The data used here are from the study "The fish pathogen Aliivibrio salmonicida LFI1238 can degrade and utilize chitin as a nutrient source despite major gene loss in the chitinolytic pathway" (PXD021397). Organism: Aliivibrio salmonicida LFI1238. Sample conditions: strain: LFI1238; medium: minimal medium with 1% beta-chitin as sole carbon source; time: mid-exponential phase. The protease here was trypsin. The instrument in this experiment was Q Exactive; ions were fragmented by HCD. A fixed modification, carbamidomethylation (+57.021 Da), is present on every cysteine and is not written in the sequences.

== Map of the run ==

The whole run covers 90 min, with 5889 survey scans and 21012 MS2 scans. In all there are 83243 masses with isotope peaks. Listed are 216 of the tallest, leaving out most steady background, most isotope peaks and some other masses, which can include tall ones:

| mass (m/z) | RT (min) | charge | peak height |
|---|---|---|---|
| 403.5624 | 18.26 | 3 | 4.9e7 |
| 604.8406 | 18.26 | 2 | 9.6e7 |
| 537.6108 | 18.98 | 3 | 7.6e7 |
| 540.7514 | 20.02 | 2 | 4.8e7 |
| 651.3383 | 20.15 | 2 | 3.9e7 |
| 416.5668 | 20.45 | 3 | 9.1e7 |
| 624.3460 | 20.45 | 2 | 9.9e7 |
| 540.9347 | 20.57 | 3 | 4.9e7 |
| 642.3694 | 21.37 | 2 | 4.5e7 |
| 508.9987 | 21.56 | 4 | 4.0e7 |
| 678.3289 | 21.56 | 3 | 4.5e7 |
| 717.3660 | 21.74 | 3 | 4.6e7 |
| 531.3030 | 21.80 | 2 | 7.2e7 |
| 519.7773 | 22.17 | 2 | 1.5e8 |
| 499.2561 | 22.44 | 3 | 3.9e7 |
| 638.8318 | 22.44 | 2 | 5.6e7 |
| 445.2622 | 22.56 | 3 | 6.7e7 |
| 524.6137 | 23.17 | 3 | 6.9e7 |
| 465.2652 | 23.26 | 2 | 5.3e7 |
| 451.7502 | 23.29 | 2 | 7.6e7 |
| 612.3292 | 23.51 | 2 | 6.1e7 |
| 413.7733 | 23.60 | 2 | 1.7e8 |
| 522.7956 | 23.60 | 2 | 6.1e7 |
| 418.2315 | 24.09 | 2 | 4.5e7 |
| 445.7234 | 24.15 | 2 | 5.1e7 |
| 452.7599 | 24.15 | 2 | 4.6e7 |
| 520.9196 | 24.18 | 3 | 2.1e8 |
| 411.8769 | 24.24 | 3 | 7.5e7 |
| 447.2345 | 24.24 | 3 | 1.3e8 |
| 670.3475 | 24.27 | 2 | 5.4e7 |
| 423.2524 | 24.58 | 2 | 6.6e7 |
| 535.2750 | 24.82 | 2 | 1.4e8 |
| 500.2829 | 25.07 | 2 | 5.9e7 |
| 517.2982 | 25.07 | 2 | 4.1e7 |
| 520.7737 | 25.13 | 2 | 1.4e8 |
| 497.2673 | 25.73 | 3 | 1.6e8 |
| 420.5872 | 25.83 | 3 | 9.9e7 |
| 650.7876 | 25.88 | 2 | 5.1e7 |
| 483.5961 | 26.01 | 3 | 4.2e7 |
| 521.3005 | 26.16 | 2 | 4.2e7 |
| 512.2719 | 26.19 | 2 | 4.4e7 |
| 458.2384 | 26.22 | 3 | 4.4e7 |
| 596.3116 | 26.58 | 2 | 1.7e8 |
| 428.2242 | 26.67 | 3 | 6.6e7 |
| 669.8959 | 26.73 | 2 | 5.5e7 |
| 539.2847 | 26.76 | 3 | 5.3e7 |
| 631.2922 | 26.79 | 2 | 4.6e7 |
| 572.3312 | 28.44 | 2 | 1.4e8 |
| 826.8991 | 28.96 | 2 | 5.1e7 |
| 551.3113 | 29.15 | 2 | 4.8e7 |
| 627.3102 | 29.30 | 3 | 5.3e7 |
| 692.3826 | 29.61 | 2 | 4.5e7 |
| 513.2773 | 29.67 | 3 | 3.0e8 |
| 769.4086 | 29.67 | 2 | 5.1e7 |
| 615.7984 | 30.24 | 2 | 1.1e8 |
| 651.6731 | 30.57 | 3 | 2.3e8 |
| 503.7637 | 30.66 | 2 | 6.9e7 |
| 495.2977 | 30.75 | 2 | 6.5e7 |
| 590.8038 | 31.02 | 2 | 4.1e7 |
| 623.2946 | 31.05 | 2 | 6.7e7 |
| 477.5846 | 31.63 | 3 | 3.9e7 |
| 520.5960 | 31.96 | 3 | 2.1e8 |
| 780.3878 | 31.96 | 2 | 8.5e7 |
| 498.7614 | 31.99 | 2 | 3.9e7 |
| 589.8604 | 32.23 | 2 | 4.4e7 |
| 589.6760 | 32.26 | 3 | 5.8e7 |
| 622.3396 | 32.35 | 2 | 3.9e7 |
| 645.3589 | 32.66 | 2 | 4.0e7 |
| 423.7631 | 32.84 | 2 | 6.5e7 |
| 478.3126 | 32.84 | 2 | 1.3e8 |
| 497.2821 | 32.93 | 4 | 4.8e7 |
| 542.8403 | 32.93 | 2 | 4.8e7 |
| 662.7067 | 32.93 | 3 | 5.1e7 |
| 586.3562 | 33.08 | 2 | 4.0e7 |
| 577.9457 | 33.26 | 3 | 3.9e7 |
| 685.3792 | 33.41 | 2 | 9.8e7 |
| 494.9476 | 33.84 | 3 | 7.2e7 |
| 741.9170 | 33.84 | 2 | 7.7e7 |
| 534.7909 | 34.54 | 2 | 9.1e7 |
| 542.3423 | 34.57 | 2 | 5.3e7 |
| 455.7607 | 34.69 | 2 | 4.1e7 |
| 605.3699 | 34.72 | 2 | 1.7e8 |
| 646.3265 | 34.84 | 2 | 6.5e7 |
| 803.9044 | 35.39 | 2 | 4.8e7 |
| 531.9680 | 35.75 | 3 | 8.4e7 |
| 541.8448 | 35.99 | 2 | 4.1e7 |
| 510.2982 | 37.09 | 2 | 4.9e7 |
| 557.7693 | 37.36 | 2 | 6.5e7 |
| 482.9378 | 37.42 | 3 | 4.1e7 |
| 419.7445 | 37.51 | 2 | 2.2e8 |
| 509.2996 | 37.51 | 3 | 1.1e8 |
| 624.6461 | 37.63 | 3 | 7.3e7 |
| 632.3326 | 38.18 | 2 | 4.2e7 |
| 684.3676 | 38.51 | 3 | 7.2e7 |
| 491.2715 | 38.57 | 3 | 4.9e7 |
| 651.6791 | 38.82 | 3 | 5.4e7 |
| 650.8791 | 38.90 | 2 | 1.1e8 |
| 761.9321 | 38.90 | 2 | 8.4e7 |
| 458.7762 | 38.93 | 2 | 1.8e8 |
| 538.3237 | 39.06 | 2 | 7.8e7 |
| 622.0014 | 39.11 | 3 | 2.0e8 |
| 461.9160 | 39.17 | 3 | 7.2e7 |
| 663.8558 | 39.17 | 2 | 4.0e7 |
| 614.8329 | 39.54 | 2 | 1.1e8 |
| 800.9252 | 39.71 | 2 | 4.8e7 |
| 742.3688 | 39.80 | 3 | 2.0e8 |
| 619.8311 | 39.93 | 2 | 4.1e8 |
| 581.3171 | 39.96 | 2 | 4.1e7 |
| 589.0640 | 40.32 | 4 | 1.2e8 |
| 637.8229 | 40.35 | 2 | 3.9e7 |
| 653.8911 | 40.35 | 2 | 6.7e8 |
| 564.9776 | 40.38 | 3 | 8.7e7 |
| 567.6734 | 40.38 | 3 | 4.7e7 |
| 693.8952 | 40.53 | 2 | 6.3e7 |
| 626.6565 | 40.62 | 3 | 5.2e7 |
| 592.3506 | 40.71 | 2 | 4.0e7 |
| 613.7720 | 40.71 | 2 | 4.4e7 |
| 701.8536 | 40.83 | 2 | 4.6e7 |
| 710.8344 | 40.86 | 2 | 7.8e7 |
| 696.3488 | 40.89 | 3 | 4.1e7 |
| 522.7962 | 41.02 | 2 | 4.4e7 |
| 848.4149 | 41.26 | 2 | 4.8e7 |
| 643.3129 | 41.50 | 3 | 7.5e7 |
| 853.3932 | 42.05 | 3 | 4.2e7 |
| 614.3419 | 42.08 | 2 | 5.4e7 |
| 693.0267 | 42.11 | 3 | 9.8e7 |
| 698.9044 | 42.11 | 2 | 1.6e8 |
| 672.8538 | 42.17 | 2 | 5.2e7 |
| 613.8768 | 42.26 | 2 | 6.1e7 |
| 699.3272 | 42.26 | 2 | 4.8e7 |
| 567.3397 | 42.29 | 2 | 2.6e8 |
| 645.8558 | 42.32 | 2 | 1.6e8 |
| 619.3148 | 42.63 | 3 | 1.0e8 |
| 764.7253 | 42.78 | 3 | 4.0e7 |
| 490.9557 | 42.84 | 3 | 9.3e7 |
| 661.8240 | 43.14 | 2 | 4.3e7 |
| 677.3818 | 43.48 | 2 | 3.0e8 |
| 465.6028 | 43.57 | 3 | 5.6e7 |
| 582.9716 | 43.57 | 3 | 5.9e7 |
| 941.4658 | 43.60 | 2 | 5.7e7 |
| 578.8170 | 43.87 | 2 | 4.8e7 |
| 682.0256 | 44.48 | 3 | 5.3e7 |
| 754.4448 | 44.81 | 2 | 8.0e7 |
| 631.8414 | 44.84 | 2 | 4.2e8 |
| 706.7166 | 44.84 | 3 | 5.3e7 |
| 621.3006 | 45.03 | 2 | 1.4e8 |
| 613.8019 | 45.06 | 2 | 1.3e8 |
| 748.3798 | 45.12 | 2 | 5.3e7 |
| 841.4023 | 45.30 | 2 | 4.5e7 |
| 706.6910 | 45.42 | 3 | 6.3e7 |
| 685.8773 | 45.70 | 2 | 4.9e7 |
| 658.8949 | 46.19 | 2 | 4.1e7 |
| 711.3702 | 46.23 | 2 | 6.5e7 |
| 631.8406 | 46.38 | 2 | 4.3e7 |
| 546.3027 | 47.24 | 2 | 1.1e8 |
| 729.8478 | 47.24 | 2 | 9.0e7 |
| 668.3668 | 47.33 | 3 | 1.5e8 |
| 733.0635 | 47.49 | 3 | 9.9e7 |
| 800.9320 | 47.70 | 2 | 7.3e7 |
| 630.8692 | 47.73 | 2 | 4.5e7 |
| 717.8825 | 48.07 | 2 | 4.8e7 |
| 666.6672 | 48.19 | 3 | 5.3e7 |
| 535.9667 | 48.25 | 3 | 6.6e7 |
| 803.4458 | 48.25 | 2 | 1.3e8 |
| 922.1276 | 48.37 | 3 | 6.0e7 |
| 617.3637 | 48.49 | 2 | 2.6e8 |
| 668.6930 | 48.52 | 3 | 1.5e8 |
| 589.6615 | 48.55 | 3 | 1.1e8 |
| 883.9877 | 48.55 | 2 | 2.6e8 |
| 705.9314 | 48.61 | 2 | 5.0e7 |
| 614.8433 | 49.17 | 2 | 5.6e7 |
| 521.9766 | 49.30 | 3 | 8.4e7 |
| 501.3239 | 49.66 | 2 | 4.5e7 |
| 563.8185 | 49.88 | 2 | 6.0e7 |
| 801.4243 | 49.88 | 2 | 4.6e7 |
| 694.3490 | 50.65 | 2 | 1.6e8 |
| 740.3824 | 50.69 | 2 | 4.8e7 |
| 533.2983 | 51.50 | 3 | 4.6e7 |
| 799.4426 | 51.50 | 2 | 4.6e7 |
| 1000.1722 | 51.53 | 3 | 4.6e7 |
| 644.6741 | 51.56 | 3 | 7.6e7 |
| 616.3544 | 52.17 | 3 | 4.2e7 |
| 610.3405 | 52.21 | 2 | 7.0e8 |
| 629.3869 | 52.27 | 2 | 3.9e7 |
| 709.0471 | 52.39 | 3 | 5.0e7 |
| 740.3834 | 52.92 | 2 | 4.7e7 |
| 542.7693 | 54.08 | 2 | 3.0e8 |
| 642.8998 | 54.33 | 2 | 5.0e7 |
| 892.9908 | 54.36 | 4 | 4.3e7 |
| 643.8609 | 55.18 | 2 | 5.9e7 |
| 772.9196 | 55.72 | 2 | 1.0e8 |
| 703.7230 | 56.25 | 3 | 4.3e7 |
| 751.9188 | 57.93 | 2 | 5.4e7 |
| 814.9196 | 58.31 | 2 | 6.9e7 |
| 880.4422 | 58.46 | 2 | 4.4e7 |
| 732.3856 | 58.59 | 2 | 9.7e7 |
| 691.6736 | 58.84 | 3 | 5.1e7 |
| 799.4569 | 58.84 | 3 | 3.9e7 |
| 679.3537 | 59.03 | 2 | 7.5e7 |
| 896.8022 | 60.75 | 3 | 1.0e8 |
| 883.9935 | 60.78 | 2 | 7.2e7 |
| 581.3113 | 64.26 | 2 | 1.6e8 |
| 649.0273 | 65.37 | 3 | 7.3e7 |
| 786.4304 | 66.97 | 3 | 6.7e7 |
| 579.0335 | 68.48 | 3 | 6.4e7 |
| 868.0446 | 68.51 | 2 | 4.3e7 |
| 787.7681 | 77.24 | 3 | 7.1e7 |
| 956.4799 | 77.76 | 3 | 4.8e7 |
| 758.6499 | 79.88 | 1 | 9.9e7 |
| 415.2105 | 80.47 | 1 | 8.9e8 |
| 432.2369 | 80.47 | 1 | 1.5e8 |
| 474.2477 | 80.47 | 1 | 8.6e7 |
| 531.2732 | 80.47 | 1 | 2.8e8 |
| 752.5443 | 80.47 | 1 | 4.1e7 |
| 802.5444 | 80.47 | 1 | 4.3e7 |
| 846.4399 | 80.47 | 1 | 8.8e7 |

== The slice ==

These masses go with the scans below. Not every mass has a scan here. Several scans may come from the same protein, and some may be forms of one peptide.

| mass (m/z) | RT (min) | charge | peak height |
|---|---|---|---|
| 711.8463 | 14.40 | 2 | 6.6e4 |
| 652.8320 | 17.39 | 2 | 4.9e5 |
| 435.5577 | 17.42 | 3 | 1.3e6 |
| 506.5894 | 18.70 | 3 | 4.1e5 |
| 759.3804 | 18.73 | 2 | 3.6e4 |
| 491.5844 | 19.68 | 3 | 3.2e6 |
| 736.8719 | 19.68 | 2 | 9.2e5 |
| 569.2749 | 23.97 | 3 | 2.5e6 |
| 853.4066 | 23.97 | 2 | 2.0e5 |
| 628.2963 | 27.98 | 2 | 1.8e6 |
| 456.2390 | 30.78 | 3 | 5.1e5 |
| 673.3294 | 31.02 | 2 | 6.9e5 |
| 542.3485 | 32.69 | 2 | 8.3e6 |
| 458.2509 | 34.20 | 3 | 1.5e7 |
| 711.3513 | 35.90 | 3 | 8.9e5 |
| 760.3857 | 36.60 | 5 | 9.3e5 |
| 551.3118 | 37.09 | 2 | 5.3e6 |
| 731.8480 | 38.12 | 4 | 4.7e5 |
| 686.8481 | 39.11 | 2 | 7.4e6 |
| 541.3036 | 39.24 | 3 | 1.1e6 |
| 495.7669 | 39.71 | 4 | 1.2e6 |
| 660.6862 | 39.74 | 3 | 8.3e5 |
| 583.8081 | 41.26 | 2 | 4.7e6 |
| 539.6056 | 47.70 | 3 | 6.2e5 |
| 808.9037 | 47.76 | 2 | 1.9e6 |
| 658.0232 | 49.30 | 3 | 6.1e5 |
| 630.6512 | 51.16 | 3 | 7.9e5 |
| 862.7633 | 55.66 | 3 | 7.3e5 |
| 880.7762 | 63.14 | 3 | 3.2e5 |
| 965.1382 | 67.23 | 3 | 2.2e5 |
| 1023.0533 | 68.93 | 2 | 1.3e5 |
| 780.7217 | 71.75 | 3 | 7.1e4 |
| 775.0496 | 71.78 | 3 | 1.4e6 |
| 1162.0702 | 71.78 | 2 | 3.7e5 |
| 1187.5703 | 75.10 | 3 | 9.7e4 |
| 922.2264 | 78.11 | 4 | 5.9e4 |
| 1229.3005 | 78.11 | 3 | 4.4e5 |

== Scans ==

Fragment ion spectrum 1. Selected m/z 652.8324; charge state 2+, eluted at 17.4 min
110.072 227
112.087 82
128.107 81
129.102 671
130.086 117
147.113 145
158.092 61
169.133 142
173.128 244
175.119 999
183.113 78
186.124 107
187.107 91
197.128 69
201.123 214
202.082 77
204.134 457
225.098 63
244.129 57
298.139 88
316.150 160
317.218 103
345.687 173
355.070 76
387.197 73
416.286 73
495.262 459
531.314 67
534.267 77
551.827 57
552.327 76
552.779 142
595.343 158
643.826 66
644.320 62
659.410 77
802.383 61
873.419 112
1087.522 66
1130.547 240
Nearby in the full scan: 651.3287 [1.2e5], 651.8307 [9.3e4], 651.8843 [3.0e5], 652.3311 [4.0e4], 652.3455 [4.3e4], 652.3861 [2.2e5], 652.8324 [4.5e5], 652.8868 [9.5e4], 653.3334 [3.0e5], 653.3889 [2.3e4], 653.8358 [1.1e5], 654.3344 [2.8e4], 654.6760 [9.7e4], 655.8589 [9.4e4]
Candidates:
  VTDVAERFPDR: 99%
Peak annotations: y1 = 175.119, y3 = 387.197, y4 = 534.267, y5++ = 345.687, y8++ = 495.262, y9++ = 552.779, b2 = 201.123, b3 = 316.150, b10 = 1130.547, y1-NH3 = 158.092, y6-NH3 = 802.383, y7-NH3 = 873.419, y9-NH3 = 1087.522, b2-H2O = 183.113, b3-H2O = 298.139, a2 = 173.128, p-H2O++ = 643.826, p-NH3++ = 644.320, imm R-NH3 = 112.087
Likely also present: ISSDKIKDVIGK [z=2] - y1 = 147.113, y2 = 204.134, y3 = 317.218, y4 = 416.286, y5 = 531.314, y6 = 659.410

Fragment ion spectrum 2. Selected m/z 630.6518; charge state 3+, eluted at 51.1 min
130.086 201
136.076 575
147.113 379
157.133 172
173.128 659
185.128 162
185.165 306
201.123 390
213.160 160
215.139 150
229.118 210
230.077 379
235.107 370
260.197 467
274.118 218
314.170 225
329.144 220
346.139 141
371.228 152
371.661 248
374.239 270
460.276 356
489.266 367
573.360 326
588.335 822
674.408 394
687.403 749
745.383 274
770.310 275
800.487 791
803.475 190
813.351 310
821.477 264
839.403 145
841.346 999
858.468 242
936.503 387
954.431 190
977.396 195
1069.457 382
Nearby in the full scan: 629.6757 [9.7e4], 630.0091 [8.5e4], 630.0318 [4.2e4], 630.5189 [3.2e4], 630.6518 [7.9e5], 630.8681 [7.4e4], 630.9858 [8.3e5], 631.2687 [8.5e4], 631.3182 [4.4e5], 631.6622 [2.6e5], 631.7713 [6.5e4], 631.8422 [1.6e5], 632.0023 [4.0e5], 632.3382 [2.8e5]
Candidates:
  DDGRYYAIDFTLAEIK: 90%
Peak annotations: y1 = 147.113, y2 = 260.197, y4 = 460.276, y5 = 573.360, y6 = 674.408, y7 = 821.477, y8 = 936.503, b6 = 770.310, b7 = 841.346, b8 = 954.431, b9 = 1069.457, y1-NH3 = 130.086, y3-H2O = 371.228, a7 = 813.351, internal AI-CO = 157.133, internal AI = 185.128, internal ID-CO = 201.123, internal TL = 215.139, internal ID = 229.118, internal YA = 235.107, internal LAE = 314.170, imm Y = 136.076

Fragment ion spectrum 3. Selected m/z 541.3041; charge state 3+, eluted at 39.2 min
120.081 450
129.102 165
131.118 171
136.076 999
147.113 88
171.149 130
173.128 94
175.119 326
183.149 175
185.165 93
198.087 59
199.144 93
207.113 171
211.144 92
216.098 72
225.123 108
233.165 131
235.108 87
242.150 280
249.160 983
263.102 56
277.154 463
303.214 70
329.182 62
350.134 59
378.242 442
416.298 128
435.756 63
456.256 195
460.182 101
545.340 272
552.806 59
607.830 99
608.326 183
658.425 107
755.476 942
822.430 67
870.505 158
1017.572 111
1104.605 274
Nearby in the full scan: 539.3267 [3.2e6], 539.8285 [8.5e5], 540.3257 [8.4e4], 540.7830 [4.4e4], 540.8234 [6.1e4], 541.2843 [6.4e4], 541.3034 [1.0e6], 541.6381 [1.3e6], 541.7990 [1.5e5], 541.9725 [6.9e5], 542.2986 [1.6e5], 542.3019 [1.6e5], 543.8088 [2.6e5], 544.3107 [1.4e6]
Candidates:
  IYLQSFDPIELKR: 99%
Peak annotations: y1 = 175.119, y2 = 303.214, y3 = 416.298, y4 = 545.340, y5 = 658.425, y6 = 755.476, y6++ = 378.242, y7 = 870.505, y7++ = 435.756, y8 = 1017.572, y9 = 1104.605, y9++ = 552.806, b2 = 277.154, y10-H2O++ = 607.830, y10-NH3++ = 608.326, a2 = 249.160, internal PI-CO = 183.149, internal QS-H2O = 198.087, internal SF-CO = 207.113, internal PI = 211.144, internal QS = 216.098, internal SF = 235.108, internal LQ = 242.150, internal FD = 263.102, internal LQS = 329.182, internal SFD = 350.134, imm F = 120.081, imm Y = 136.076

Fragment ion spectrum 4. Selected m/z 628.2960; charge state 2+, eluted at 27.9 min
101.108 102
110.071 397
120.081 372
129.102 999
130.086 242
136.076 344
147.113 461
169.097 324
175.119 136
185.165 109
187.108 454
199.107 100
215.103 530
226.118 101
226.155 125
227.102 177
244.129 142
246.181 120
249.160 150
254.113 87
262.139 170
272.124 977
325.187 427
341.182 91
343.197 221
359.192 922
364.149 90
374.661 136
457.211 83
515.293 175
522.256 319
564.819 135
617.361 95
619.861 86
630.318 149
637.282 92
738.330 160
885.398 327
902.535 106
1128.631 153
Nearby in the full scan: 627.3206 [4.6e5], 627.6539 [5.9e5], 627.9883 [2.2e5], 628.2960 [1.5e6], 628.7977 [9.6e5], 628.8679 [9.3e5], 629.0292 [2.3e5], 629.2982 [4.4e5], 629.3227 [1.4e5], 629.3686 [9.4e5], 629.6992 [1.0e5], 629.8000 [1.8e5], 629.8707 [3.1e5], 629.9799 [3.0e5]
Candidates:
  VDGVFTDYPDK: 99%
Peak annotations: y1 = 147.113, y2 = 262.139, y3 = 359.192, y4 = 522.256, y5 = 637.282, y6 = 738.330, y7 = 885.398, b2 = 215.103, b3 = 272.124, y1-H2O = 129.102, y1-NH3 = 130.086, y3-H2O = 341.182, b3-H2O = 254.113, a2 = 187.108, a3 = 244.129, internal FTD = 364.149, imm K = 101.108, imm F = 120.081, imm Y = 136.076

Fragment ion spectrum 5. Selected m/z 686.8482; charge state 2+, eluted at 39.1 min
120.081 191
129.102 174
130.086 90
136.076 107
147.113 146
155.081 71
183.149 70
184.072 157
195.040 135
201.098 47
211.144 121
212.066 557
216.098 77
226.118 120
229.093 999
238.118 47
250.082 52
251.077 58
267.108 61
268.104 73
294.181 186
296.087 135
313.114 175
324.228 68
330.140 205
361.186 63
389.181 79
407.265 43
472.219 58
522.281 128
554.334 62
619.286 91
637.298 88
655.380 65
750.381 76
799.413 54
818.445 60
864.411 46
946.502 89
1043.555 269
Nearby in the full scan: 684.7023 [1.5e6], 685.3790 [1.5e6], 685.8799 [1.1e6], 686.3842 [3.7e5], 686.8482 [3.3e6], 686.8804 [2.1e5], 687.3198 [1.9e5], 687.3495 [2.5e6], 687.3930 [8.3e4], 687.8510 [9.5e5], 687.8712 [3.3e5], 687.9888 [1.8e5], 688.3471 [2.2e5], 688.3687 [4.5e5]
Candidates:
  NNTPGAYTFIFK: 99%
Peak annotations: y1 = 147.113, y2 = 294.181, y3 = 407.265, y4 = 554.334, y5 = 655.380, y6 = 818.445, y8 = 946.502, y9 = 1043.555, y9++ = 522.281, b2 = 229.093, b3 = 330.140, y1-H2O = 129.102, y1-NH3 = 130.086, b2-NH3 = 212.066, b3-NH3 = 313.114, a2 = 201.098, internal PG = 155.081, internal NT = 216.098, internal PGA = 226.118, internal PGAY = 389.181, internal PGAYTF = 637.298, imm F = 120.081, imm Y = 136.076

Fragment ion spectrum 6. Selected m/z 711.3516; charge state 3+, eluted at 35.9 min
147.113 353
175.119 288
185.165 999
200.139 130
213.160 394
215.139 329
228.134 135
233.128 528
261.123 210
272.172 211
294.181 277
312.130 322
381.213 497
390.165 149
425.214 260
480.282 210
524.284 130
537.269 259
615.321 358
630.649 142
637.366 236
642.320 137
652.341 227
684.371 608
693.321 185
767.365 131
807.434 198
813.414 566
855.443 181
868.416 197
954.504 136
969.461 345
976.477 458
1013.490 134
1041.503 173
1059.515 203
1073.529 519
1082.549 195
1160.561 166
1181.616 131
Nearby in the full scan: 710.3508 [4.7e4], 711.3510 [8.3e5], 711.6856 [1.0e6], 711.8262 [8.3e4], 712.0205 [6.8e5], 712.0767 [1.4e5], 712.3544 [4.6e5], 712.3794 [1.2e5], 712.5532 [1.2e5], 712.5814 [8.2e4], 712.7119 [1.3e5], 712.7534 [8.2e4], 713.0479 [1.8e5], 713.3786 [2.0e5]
Candidates:
  VLSSHLSTM(ox)SPYEGFVSFK: 99%
Peak annotations: y1 = 147.113, y2 = 294.181, y3 = 381.213, y4 = 480.282, y6 = 684.371, y7 = 813.414, y8 = 976.477, y9 = 1073.529, y9++ = 537.269, y10 = 1160.561, b2 = 213.160, b5 = 524.284, b6 = 637.366, b10 = 1059.515, b8-H2O = 807.434, b10-H2O = 1041.503, a2 = 185.165, internal PY-CO = 233.128, internal PY = 261.123, internal SSH = 312.130, internal PYE = 390.165, internal LSSH = 425.214, internal PYEGFV = 693.321

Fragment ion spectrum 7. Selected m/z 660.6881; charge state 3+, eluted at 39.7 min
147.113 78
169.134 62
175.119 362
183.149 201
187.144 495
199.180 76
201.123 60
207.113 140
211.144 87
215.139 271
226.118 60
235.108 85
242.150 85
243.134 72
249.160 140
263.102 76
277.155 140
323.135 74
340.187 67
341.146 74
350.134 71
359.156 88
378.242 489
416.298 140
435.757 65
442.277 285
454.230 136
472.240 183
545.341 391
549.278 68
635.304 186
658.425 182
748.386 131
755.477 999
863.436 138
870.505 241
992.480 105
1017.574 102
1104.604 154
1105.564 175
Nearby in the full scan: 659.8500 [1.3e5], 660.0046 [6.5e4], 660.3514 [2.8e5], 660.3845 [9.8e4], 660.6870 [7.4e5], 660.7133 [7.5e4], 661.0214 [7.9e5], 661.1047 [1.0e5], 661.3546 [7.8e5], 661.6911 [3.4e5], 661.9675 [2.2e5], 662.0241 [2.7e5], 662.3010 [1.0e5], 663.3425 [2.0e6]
Compared with scan 3, the neutral mass is about 358.15 Da heavier. Recurring here: that scan's y4, y5, y6, y6++, y7, y7++, y8 and y9. Moved by the same mass: scan 3's b2 to 635.304 (b5 here).
Candidates:
  DDKIYLQSFDPIELKR: 99%
Peak annotations: y1 = 175.119, y3 = 416.298, y4 = 545.341, y5 = 658.425, y6 = 755.477, y6++ = 378.242, y7 = 870.505, y7++ = 435.757, y8 = 1017.574, y9 = 1104.604, b3 = 359.156, b4 = 472.240, b5 = 635.304, b6 = 748.386, b3-H2O = 341.146, b4-H2O = 454.230, internal PI-CO = 183.149, internal SF-CO = 207.113, internal PI = 211.144, internal IE-CO = 215.139, internal SF = 235.108, internal LQ = 242.150, internal IE = 243.134, internal IY-CO = 249.160, internal FD = 263.102, internal IY = 277.155, internal PIE = 340.187, internal SFD = 350.134

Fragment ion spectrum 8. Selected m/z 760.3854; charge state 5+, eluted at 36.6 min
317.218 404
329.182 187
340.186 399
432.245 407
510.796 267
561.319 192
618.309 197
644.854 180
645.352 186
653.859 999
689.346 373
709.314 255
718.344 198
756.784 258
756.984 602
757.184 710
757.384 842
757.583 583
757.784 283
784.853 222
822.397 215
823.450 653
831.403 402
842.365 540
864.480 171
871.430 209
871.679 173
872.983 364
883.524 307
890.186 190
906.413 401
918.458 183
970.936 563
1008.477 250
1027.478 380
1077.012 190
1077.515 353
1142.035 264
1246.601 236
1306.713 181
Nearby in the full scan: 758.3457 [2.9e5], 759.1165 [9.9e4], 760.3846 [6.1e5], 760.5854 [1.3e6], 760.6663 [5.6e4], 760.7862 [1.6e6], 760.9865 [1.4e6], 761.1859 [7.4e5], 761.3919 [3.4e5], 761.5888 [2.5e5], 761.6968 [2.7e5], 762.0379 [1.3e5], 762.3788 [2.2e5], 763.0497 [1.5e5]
Candidates: unidentified

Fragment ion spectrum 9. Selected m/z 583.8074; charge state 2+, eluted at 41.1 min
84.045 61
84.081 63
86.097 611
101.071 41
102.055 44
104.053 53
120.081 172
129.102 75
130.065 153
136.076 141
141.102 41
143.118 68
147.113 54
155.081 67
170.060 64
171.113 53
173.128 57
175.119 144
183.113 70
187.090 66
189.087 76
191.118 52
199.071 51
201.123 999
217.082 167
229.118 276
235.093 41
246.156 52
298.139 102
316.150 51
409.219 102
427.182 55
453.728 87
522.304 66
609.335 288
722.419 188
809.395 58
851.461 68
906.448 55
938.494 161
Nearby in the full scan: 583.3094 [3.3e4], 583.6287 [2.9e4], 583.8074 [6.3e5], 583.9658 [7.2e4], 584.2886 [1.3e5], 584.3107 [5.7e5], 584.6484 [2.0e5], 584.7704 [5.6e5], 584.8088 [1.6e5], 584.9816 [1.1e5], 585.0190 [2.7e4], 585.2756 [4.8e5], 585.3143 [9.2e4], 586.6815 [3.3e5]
Candidates:
  DLSELSIYAR: 99%
Peak annotations: y1 = 175.119, y2 = 246.156, y3 = 409.219, y4 = 522.304, y5 = 609.335, y6 = 722.419, y7 = 851.461, y8 = 938.494, b2 = 229.118, b3 = 316.150, b3-H2O = 298.139, b4-H2O = 427.182, a2 = 201.123, internal SE-CO = 189.087, internal SE-H2O = 199.071, internal SE = 217.082, imm E-H2O = 84.045, imm L/I = 86.097, imm E = 102.055, imm Y = 136.076

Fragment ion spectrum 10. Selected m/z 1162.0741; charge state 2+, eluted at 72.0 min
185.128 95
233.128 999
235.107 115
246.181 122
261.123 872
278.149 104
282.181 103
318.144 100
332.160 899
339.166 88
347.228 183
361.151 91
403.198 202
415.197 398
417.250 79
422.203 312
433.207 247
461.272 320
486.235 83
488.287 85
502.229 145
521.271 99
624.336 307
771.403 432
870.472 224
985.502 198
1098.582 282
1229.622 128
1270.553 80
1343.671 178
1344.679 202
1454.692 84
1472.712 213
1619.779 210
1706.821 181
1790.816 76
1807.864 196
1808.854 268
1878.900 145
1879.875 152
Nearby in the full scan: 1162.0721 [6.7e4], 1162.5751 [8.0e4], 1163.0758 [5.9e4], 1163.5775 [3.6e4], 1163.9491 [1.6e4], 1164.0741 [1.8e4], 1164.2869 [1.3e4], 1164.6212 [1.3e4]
Candidates:
  IAPYATSFENMLDVFYNTVK: 99%
Peak annotations: y2 = 246.181, y3 = 347.228, y4 = 461.272, y5 = 624.336, y6 = 771.403, y7 = 870.472, y8 = 985.502, y9 = 1098.582, y10 = 1229.622, y11 = 1343.671, y12 = 1472.712, y13 = 1619.779, y14 = 1706.821, y15 = 1807.864, y16 = 1878.900, b2 = 185.128, b3 = 282.181, y12-H2O = 1454.692, y15-NH3 = 1790.816, internal APY = 332.160, internal APYA = 403.198, internal PYAT = 433.207, y11 isotope = 1344.679, y15 isotope = 1808.854

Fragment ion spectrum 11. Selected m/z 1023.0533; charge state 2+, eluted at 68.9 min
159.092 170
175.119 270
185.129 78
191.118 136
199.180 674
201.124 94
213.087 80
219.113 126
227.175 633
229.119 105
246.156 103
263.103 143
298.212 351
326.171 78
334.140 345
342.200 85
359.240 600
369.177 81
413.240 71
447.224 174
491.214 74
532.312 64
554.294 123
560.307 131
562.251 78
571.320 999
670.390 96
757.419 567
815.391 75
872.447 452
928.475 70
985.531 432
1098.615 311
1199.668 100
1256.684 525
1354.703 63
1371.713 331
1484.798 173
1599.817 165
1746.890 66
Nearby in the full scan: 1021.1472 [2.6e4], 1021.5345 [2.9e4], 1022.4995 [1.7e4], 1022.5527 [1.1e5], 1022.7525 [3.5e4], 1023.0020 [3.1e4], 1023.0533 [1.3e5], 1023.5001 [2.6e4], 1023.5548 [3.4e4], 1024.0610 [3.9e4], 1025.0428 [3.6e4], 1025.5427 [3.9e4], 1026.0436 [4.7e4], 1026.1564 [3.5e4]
Candidates:
  LIAFDLDGTLLDSVPDLAR picked at isotope +1: 99%
Peak annotations: y1 = 175.119, y2 = 246.156, y3 = 359.240, y5 = 571.320, y6 = 670.390, y7 = 757.419, y8 = 872.447, y9 = 985.531, y10 = 1098.615, y11 = 1199.668, y12 = 1256.684, y13 = 1371.713, y14 = 1484.798, y15 = 1599.817, y16 = 1746.890, b2 = 227.175, b3 = 298.212, b5 = 560.307, y5-NH3 = 554.294, b9-H2O = 928.475, a2 = 199.180, a5 = 532.312, internal IA = 185.129, internal AF-CO = 191.118, internal DL-CO = 201.124, internal PD = 213.087, internal AF = 219.113, internal DL = 229.119, internal FD = 263.103, internal PDL = 326.171, internal AFD = 334.140, internal LLD = 342.200, internal IAFD = 447.224, internal FDLD = 491.214

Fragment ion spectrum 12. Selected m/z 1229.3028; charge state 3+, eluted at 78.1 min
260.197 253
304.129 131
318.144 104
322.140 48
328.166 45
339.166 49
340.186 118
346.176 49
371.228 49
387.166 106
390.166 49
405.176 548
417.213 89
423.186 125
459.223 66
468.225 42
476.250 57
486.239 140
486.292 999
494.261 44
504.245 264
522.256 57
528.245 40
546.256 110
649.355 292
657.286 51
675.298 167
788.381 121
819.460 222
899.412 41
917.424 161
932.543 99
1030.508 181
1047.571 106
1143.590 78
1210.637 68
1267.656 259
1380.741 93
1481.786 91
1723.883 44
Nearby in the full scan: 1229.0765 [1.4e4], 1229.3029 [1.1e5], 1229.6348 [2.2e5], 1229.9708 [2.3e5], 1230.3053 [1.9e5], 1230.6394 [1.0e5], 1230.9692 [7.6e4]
Candidates:
  SSFTVPTFAEEIELIQGLNQTLGYDIGLYPEIK: 90%
Peak annotations: y2 = 260.197, y4 = 486.292, y5 = 649.355, y7 = 819.460, y8 = 932.543, y9 = 1047.571, y10 = 1210.637, y11 = 1267.656, y12 = 1380.741, y13 = 1481.786, y15 = 1723.883, b3 = 322.140, b4 = 423.186, b5 = 522.256, y3-H2O = 371.228, b3-H2O = 304.129, b4-H2O = 405.176, b5-H2O = 504.245, a5 = 494.261, internal PTF-H2O = 328.166, internal PEI = 340.186, internal PTF = 346.176, internal YPE = 390.166, internal PTFA = 417.213, internal PTFAE = 546.256, internal PTFAEE = 675.298

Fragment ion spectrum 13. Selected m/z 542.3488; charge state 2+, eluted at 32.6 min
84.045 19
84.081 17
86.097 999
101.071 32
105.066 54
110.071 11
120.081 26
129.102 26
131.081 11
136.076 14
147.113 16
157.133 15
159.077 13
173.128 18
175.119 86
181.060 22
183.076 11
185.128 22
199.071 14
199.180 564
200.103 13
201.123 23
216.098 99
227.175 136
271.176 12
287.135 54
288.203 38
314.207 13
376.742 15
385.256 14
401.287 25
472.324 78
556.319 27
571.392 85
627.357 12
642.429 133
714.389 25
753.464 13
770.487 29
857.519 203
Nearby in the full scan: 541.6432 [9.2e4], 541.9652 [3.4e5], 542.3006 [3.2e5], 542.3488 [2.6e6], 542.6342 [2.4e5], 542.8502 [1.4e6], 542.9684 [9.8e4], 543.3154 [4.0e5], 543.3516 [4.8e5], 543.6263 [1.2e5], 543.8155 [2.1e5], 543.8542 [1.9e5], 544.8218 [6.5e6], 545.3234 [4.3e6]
Candidates:
  LISQAVAIIR: 99%
Peak annotations: y1 = 175.119, y2 = 288.203, y3 = 401.287, y4 = 472.324, y5 = 571.392, y6 = 642.429, y7 = 770.487, y8 = 857.519, b2 = 227.175, b3 = 314.207, y2-NH3 = 271.176, y7-NH3 = 753.464, a2 = 199.180, internal AI-CO = 157.133, internal IS-CO = 173.128, internal AI = 185.128, internal QA = 200.103, internal IS = 201.123, internal SQ = 216.098, internal SQA = 287.135, imm Q-NH3 = 84.045, imm L/I = 86.097, imm Q = 101.071

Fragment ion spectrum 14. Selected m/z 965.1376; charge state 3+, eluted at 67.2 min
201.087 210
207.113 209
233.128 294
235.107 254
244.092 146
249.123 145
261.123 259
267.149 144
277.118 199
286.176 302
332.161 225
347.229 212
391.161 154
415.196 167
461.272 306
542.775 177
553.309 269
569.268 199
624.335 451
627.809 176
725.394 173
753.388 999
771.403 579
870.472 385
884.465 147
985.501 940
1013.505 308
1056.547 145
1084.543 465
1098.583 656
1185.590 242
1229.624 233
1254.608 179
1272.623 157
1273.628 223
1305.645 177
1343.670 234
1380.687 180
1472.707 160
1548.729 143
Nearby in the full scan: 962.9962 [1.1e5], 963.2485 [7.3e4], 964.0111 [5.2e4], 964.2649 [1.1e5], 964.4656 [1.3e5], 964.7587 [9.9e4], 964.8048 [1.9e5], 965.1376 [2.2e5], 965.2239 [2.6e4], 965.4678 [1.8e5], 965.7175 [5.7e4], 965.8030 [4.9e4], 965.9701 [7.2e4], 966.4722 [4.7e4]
Candidates:
  AEPDRIAPYATSFENMLDVFYNTVK picked at isotope +2: 99%
Peak annotations: y3 = 347.229, y4 = 461.272, y5 = 624.335, y6 = 771.403, y7 = 870.472, y8 = 985.501, y9 = 1098.583, y10 = 1229.624, y11 = 1343.670, y12 = 1472.707, b2 = 201.087, b5 = 569.268, b7 = 753.388, b9 = 1013.505, b10 = 1084.543, b10++ = 542.775, b11 = 1185.590, b12 = 1272.623, b14 = 1548.729, b12-H2O = 1254.608, b12-H2O++ = 627.809, a7 = 725.394, a10 = 1056.547, internal YA-CO = 207.113, internal PY-CO = 233.128, internal YA = 235.107, internal EN = 244.092, internal FE-CO = 249.123, internal PY = 261.123, internal FE = 277.118, internal APY = 332.161, internal FEN = 391.161, internal PDRIA = 553.309, b12 isotope = 1273.628

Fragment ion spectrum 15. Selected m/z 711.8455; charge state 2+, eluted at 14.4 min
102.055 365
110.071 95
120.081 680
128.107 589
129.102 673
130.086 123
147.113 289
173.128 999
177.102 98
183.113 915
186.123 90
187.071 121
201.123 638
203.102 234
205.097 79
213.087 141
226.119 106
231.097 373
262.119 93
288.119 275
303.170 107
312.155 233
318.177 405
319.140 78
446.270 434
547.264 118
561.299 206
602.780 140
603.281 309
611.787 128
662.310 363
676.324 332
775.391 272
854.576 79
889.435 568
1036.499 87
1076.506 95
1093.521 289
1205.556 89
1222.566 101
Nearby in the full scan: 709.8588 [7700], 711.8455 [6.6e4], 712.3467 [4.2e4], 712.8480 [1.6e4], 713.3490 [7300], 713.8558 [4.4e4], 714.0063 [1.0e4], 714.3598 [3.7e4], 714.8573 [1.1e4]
Candidates:
  VTEGFNVDDKGNK: 99%
Peak annotations: y1 = 147.113, y3 = 318.177, y4 = 446.270, y5 = 561.299, y6 = 676.324, y7 = 775.391, y8 = 889.435, y9 = 1036.499, y10 = 1093.521, y10++ = 547.264, y11 = 1222.566, y11++ = 611.787, y12++ = 662.310, b2 = 201.123, y1-H2O = 129.102, y1-NH3 = 130.086, y10-NH3 = 1076.506, y11-H2O++ = 602.780, y11-NH3++ = 603.281, b2-H2O = 183.113, b3-H2O = 312.155, a2 = 173.128, internal GF-CO = 177.102, internal KG = 186.123, internal EG = 187.071, internal TE-CO = 203.102, internal GF = 205.097, internal TE-H2O = 213.087, internal TE = 231.097, internal FN = 262.119, internal TEG = 288.119, internal GFN = 319.140, imm E = 102.055, imm F = 120.081

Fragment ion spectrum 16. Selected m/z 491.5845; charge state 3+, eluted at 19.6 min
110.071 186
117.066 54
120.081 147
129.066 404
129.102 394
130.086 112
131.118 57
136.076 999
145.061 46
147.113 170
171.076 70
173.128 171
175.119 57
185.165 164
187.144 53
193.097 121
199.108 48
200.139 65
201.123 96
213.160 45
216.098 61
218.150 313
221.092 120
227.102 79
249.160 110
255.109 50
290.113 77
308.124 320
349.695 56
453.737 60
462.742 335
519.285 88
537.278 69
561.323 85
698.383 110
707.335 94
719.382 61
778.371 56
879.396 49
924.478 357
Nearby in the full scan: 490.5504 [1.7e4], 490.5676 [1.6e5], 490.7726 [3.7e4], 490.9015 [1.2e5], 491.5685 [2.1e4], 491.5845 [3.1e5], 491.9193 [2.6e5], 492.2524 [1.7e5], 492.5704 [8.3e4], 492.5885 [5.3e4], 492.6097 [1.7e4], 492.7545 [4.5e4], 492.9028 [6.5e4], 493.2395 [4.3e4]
Candidates:
  GASGYLPEHTLEAK: 99%
Peak annotations: y1 = 147.113, y2 = 218.150, y5 = 561.323, y6 = 698.383, y6++ = 349.695, y8 = 924.478, y8++ = 462.742, y9++ = 519.285, b2 = 129.066, b3 = 216.098, y1-H2O = 129.102, y1-NH3 = 130.086, y2-H2O = 200.139, y2-NH3 = 201.123, y8-H2O++ = 453.737, b4-H2O = 255.109, internal SG-CO = 117.066, internal SG = 145.061, internal GY-CO = 193.097, internal PE-CO = 199.108, internal GY = 221.092, internal PE = 227.102, internal SGY-H2O = 290.113, internal SGY = 308.124, internal PEHTLE = 707.335, imm H = 110.071, imm Y = 136.076

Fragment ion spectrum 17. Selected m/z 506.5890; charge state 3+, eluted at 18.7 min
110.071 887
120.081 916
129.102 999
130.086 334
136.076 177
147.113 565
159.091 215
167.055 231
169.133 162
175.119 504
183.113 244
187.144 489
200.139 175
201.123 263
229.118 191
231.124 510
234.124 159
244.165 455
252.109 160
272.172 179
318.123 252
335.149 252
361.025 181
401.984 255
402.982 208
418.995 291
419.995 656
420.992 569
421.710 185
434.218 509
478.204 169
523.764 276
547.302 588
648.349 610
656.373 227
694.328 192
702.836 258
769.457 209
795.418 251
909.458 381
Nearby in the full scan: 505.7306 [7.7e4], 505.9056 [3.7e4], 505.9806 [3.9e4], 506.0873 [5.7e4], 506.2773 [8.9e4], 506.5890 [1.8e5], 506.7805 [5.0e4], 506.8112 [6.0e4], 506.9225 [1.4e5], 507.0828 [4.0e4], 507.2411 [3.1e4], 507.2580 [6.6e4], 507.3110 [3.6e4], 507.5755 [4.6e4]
Candidates:
  LDDKHNFTLVCR: 99%
Peak annotations: y1 = 175.119, y2 = 335.149, y3 = 434.218, y4 = 547.302, y5 = 648.349, y6 = 795.418, y7 = 909.458, y8++ = 523.764, y11++ = 702.836, b2 = 229.118, y2-NH3 = 318.123, y11-NH3++ = 694.328, a2 = 201.123, internal HN = 252.109, imm H = 110.071, imm F = 120.081

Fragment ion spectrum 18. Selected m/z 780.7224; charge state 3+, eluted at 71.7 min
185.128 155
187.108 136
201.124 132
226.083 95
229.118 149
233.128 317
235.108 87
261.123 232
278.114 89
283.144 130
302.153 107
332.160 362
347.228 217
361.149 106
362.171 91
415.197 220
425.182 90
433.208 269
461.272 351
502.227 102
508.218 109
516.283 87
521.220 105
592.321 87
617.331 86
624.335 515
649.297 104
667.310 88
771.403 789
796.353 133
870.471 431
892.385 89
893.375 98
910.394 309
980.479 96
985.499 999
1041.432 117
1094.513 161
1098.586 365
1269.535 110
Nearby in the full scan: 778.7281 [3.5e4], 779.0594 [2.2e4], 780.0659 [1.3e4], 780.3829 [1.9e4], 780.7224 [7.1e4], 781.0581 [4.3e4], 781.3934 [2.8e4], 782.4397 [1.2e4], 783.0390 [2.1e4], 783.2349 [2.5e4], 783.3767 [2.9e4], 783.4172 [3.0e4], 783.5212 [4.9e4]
Candidates:
  IAPYATSFENM(ox)LDVFYNTVK picked at isotope +1: 90%
Peak annotations: y3 = 347.228, y4 = 461.272, y5 = 624.335, y6 = 771.403, y7 = 870.471, y8 = 985.499, y9 = 1098.586, b2 = 185.128, b5 = 516.283, b6 = 617.331, b9 = 980.479, b10 = 1094.513, internal TV = 201.124, internal LD = 229.118, internal PY-CO = 233.128, internal YA = 235.108, internal PY = 261.123, internal YN = 278.114, internal APY = 332.160, internal DVF = 362.171, internal FYN = 425.182, internal PYAT = 433.208, internal PYATSF = 667.310

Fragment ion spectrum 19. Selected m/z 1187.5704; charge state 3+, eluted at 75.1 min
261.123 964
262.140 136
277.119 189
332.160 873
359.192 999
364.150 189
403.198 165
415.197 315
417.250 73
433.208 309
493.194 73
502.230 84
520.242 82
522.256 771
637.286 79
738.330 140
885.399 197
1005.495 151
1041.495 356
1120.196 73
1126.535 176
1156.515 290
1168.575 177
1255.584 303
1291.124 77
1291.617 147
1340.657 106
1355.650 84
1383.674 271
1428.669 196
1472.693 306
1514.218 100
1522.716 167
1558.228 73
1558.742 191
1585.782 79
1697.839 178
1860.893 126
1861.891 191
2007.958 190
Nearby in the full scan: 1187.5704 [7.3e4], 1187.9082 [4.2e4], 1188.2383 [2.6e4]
Candidates:
  IAPYATSFENMLDVFYNTVKVDGVFTDYPDK picked at isotope +1: 95%
Peak annotations: y2 = 262.140, y3 = 359.192, y4 = 522.256, y5 = 637.286, y6 = 738.330, y7 = 885.399, y9 = 1041.495, y10 = 1156.515, y11 = 1255.584, y12 = 1383.674, y15 = 1697.839, y16 = 1860.893, y17 = 2007.958, y24++ = 1428.669, y26++ = 1522.716, y27++ = 1558.228, internal PY = 261.123, internal FE = 277.119, internal APY = 332.160, internal SFE = 364.150, internal APYA = 403.198, internal PYAT = 433.208, internal PYATS = 520.242, y27++ isotope = 1558.742, y16 isotope = 1861.891

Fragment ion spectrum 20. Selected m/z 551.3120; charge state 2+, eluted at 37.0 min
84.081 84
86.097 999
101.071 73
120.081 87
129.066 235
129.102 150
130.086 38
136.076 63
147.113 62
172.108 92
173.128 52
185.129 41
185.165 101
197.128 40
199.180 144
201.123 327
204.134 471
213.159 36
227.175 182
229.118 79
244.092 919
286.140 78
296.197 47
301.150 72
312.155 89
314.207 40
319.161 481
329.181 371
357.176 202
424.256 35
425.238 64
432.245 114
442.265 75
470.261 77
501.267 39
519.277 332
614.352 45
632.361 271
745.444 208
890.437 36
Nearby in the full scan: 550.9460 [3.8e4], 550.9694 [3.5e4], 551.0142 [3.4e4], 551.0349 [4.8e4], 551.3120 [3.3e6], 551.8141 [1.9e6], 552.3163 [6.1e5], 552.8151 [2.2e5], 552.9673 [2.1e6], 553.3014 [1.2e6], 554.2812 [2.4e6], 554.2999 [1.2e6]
Candidates:
  LLNEIEDKK: 99%
Peak annotations: y1 = 147.113, y4 = 519.277, y5 = 632.361, b2 = 227.175, b4 = 470.261, y1-H2O = 129.102, y1-NH3 = 130.086, y4-H2O = 501.267, y5-H2O = 614.352, a2 = 199.180, a4 = 442.265, internal LNE = 357.176, imm K-NH3 = 84.081, imm L/I = 86.097

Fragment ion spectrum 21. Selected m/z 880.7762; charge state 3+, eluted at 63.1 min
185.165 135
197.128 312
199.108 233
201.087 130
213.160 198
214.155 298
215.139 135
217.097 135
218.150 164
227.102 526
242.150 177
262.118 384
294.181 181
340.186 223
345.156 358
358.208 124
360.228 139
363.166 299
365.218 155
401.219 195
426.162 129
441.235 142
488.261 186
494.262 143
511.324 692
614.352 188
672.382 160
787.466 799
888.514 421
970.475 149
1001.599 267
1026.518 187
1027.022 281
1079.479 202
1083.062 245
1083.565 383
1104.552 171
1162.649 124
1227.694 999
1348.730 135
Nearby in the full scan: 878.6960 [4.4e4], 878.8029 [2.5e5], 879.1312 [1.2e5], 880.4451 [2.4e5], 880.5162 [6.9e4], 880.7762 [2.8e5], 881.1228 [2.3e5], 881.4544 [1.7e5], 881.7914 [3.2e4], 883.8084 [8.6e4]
Candidates:
  QLGFESEAEAVEWAQKELVEFAK picked at isotope +2: 90%
Peak annotations: y2 = 218.150, y3 = 365.218, y4 = 494.262, y10 = 1162.649, y11 = 1348.730, b2 = 242.150, a2 = 214.155

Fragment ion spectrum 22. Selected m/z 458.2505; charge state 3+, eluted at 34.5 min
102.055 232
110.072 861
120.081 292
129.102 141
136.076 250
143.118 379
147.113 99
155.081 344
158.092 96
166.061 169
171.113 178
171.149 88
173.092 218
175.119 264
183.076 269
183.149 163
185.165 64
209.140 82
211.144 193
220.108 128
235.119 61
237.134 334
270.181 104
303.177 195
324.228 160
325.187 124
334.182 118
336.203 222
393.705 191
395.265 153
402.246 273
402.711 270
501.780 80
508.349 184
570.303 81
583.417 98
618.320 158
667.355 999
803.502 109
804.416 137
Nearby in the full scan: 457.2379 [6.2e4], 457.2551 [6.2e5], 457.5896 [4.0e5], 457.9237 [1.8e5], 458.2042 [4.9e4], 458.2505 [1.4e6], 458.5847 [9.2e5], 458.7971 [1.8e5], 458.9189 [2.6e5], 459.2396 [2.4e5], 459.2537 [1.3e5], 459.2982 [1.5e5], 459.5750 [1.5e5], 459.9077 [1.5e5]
Candidates:
  EAGLVVHPFTFR: 90%
Peak annotations: y1 = 175.119, y4 = 570.303, y5 = 667.355, y5++ = 334.182, y6 = 804.416, y6++ = 402.711, y8++ = 501.780, y1-NH3 = 158.092, y6-H2O++ = 393.705, b2-H2O = 183.076, a1 = 102.055, a2 = 173.092, internal GL-CO = 143.118, internal GL = 171.113, internal VH-CO = 209.140, internal HP = 235.119, internal VH = 237.134, internal GLV = 270.181, internal VVH = 336.203, imm H = 110.072, imm F = 120.081
Likely also present: LPLLAPM(ox)SEVAGR [z=3] - b2 = 211.144, y3 = 303.177, b3 = 324.228, y4 = 402.246, b5 = 508.349, y6 = 618.320

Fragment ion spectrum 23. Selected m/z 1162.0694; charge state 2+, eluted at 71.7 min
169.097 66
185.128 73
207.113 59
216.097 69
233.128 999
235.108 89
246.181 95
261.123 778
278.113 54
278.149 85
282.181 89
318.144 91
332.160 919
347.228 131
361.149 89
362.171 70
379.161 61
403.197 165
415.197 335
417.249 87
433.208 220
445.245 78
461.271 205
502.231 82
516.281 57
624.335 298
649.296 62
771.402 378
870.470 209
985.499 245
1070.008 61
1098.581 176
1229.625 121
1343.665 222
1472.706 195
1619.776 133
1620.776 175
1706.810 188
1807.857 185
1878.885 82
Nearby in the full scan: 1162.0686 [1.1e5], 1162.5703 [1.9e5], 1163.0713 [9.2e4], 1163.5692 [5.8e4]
Same precursor as scan 10 and at about the same time. Shared peaks include that scan's y9, y10, y11, y12, y13, y14, y15 and y16.
Candidates:
  IAPYATSFENMLDVFYNTVK: 99%
Peak annotations: y2 = 246.181, y3 = 347.228, y4 = 461.271, y5 = 624.335, y6 = 771.402, y7 = 870.470, y8 = 985.499, y9 = 1098.581, y10 = 1229.625, y11 = 1343.665, y12 = 1472.706, y13 = 1619.776, y14 = 1706.810, y15 = 1807.857, y16 = 1878.885, y18++ = 1070.008, b2 = 185.128, b3 = 282.181, b4 = 445.245, b5 = 516.281, a4 = 417.249, internal AP = 169.097, internal YA-CO = 207.113, internal NT = 216.097, internal PY-CO = 233.128, internal YA = 235.108, internal PY = 261.123, internal YN = 278.113, internal APY = 332.160, internal YNT-H2O = 361.149, internal DVF = 362.171, internal YNT = 379.161, internal APYA = 403.197, internal PYAT = 433.208, y13 isotope = 1620.776

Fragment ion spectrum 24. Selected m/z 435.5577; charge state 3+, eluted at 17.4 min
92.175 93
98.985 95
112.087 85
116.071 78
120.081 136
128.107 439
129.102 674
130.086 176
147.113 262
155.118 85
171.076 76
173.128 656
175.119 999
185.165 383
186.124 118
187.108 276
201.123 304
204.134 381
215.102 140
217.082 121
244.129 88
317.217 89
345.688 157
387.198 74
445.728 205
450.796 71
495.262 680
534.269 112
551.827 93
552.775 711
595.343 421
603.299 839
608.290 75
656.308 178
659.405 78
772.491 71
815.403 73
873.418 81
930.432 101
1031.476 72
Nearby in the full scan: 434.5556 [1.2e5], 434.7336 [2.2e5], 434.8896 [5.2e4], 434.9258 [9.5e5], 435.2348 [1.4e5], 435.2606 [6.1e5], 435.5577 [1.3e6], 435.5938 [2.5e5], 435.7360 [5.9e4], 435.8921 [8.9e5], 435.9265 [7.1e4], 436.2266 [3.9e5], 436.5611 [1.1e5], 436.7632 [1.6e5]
Same neutral mass as scan 1, at another charge and at about the same time. Recurring here: that scan's b2, y1, y3, y4, y5++, y8++ and y9++.
Candidates:
  VTDVAERFPDR: 99%
Peak annotations: y1 = 175.119, y3 = 387.198, y4 = 534.269, y5++ = 345.688, y7++ = 445.728, y8++ = 495.262, y9++ = 552.775, y10++ = 603.299, b2 = 201.123, y7-NH3 = 873.418, a2 = 173.128, internal DV-CO = 187.108, internal DV = 215.102, internal TD = 217.082, imm R-NH3 = 112.087, imm F = 120.081

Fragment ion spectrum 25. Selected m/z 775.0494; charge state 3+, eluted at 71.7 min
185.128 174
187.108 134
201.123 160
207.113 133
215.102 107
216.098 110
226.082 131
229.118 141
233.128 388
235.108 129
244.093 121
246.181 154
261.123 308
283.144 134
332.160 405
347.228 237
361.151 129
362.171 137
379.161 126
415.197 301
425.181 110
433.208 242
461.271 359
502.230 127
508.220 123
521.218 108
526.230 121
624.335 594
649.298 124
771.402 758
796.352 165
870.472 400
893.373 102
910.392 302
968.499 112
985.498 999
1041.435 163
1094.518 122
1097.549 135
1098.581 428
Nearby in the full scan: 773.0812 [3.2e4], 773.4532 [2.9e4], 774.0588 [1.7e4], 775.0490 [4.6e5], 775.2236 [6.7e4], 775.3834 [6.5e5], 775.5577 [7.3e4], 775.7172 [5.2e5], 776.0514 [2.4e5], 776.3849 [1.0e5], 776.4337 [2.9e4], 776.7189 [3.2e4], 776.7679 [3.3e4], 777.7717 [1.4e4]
Same neutral mass as scan 23, at another charge and at about the same time. Shared peaks include that scan's y2, y3, y4, y5, y6, y7, y8 and y9.
Candidates:
  IAPYATSFENMLDVFYNTVK: 99%
Peak annotations: y2 = 246.181, y3 = 347.228, y4 = 461.271, y5 = 624.335, y6 = 771.402, y7 = 870.472, y8 = 985.498, y9 = 1098.581, b2 = 185.128, b10 = 1094.518, internal DV-CO = 187.108, internal TV = 201.123, internal YA-CO = 207.113, internal DV = 215.102, internal NT = 216.098, internal EN-H2O = 226.082, internal LD = 229.118, internal PY-CO = 233.128, internal YA = 235.108, internal EN = 244.093, internal PY = 261.123, internal APY = 332.160, internal YNT-H2O = 361.151, internal DVF = 362.171, internal YNT = 379.161, internal FYN = 425.181, internal PYAT = 433.208, internal FYNT = 526.230

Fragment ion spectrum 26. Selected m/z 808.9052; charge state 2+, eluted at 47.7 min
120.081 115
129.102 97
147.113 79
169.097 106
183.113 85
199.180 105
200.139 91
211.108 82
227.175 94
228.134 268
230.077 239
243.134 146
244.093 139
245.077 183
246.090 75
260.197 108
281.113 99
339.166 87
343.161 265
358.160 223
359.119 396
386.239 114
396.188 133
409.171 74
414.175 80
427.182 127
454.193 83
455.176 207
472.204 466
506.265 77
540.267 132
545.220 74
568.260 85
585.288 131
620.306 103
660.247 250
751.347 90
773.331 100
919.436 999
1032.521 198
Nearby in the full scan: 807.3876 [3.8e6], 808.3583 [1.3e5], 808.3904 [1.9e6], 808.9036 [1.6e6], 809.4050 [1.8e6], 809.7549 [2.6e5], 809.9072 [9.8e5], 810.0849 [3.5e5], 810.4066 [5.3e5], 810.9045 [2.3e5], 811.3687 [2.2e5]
Candidates:
  INDELLPAMNMDLK: 99%
Peak annotations: y1 = 147.113, y2 = 260.197, y4 = 506.265, y5 = 620.306, y6 = 751.347, y8 = 919.436, y9 = 1032.521, b2 = 228.134, b3 = 343.161, b4 = 472.204, b5 = 585.288, y1-H2O = 129.102, b2-NH3 = 211.108, b4-H2O = 454.193, b4-NH3 = 455.176, b5-NH3 = 568.260, a2 = 200.139, internal PA = 169.097, internal LL-CO = 199.180, internal LL = 227.175, internal ND = 230.077, internal EL = 243.134, internal DE = 245.077, internal MN = 246.090, internal DEL = 358.160, internal NDE = 359.119, internal PAMNM = 545.220, internal PAMNMD = 660.247

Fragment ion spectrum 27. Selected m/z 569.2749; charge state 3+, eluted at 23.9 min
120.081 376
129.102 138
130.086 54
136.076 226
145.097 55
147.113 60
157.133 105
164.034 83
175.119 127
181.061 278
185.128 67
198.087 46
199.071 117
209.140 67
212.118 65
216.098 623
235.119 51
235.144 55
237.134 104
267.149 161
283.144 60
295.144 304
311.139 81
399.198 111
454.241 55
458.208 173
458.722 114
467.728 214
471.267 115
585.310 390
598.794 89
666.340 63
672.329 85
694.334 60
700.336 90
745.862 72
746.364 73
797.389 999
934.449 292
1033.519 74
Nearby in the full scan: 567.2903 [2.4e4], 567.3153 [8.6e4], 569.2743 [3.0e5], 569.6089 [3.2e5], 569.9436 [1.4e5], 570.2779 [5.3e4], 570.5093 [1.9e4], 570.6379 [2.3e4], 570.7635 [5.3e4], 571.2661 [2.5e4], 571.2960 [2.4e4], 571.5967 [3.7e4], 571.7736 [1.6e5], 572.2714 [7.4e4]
Candidates:
  SQFFYVHPDNPQAR: 99%
Peak annotations: y1 = 175.119, y4 = 471.267, y5 = 585.310, y6 = 700.336, y7 = 797.389, y7++ = 399.198, y8 = 934.449, y8++ = 467.728, y9 = 1033.519, y10++ = 598.794, y11++ = 672.329, y12++ = 745.862, b2 = 216.098, y4-NH3 = 454.241, y8-H2O++ = 458.722, b2-H2O = 198.087, b2-NH3 = 199.071, internal VH-CO = 209.140, internal HP = 235.119, internal VH = 237.134, internal FF-CO = 267.149, internal FY-CO = 283.144, internal FF = 295.144, internal FY = 311.139, internal FFY = 458.208, imm F = 120.081, imm Y = 136.076, y12++ isotope = 746.364

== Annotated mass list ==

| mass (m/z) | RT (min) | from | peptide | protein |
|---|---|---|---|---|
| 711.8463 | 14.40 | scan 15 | VTEGFNVDDKGNK | glpQ |
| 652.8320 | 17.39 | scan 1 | VTDVAERFPDR | glpQ |
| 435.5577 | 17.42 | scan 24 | VTDVAERFPDR | glpQ |
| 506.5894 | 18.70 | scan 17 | LDDKHNFTLVCR | YrdC-like domain-containing protein (B6EJA9) |
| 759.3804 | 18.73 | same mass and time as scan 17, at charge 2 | LDDKHNFTLVCR | YrdC-like domain-containing protein (B6EJA9) |
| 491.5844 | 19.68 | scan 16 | GASGYLPEHTLEAK | glpQ |
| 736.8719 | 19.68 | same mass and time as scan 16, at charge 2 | GASGYLPEHTLEAK | glpQ |
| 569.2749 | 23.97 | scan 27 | SQFFYVHPDNPQAR | YrdC-like domain-containing protein (B6EJA9) |
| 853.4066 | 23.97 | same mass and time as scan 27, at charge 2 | SQFFYVHPDNPQAR | YrdC-like domain-containing protein (B6EJA9) |
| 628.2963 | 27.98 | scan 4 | VDGVFTDYPDK | glpQ |
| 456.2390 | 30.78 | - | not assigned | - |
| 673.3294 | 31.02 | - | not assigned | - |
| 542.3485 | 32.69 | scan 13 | LISQAVAIIR | YrdC-like domain-containing protein (B6EJA9) |
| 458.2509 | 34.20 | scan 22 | EAGLVVHPFTFR | glpQ |
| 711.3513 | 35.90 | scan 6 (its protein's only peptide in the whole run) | VLSSHLSTM(ox)SPYEGFVSFK | UPF0225 protein VSAL_I1936 (B6EH39) (rests on one peptide) |
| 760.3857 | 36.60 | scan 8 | not assigned | - |
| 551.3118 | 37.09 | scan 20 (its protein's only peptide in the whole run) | LLNEIEDKK | Methyl-accepting chemotaxis citrate transducer (B6ERY2) (rests on one peptide) |
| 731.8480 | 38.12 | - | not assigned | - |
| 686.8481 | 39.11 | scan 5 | NNTPGAYTFIFK | YrdC-like domain-containing protein (B6EJA9) |
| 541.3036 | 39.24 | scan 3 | IYLQSFDPIELKR | glpQ |
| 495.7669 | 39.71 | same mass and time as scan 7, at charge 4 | DDKIYLQSFDPIELKR | glpQ |
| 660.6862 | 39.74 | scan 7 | DDKIYLQSFDPIELKR | glpQ |
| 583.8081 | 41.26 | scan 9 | DLSELSIYAR | YrdC-like domain-containing protein (B6EJA9) |
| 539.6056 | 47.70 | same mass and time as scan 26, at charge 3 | INDELLPAMNMDLK | glpQ |
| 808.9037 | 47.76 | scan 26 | INDELLPAMNMDLK | glpQ |
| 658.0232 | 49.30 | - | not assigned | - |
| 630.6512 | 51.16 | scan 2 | DDGRYYAIDFTLAEIK | glpQ |
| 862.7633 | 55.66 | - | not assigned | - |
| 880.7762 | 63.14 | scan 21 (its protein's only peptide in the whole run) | QLGFESEAEAVEWAQKELVEFAK picked at isotope +2 | DUF3622 domain-containing protein (B6EH14) (rests on one peptide) |
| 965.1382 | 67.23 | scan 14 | AEPDRIAPYATSFENMLDVFYNTVK picked at isotope +2 | glpQ |
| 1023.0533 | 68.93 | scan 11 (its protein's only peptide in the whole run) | LIAFDLDGTLLDSVPDLAR picked at isotope +1 | gph (rests on one peptide) |
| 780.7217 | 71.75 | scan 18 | IAPYATSFENM(ox)LDVFYNTVK picked at isotope +1 | glpQ |
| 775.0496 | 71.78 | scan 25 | IAPYATSFENMLDVFYNTVK | glpQ |
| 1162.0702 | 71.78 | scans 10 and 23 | IAPYATSFENMLDVFYNTVK | glpQ |
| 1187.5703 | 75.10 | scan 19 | IAPYATSFENMLDVFYNTVKVDGVFTDYPDK picked at isotope +1 | glpQ |
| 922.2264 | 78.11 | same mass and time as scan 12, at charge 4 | SSFTVPTFAEEIELIQGLNQTLGYDIGLYPEIK | glpQ |
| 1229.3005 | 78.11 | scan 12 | SSFTVPTFAEEIELIQGLNQTLGYDIGLYPEIK | glpQ |

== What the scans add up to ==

- Scans 1, 2, 3, 4, 7, 10, 12, 14, 15, 16, 18, 19, 22, 23, 24, 25 and 26: 13 peptides of glycerophosphodiester phosphodiesterase (glpQ, B6EMY9). These scans cover residues 30-43, 77-87, 90-105, 109-121, 134-166, 195-224 and 297-344 of its 352 residues.
- Scans 5, 9, 13, 17 and 27: 5 peptides of YrdC-like domain-containing protein (VSAL_I1156, B6EJA9). These scans cover residues 2-25, 59-80 and 91-102 of its 206 residues.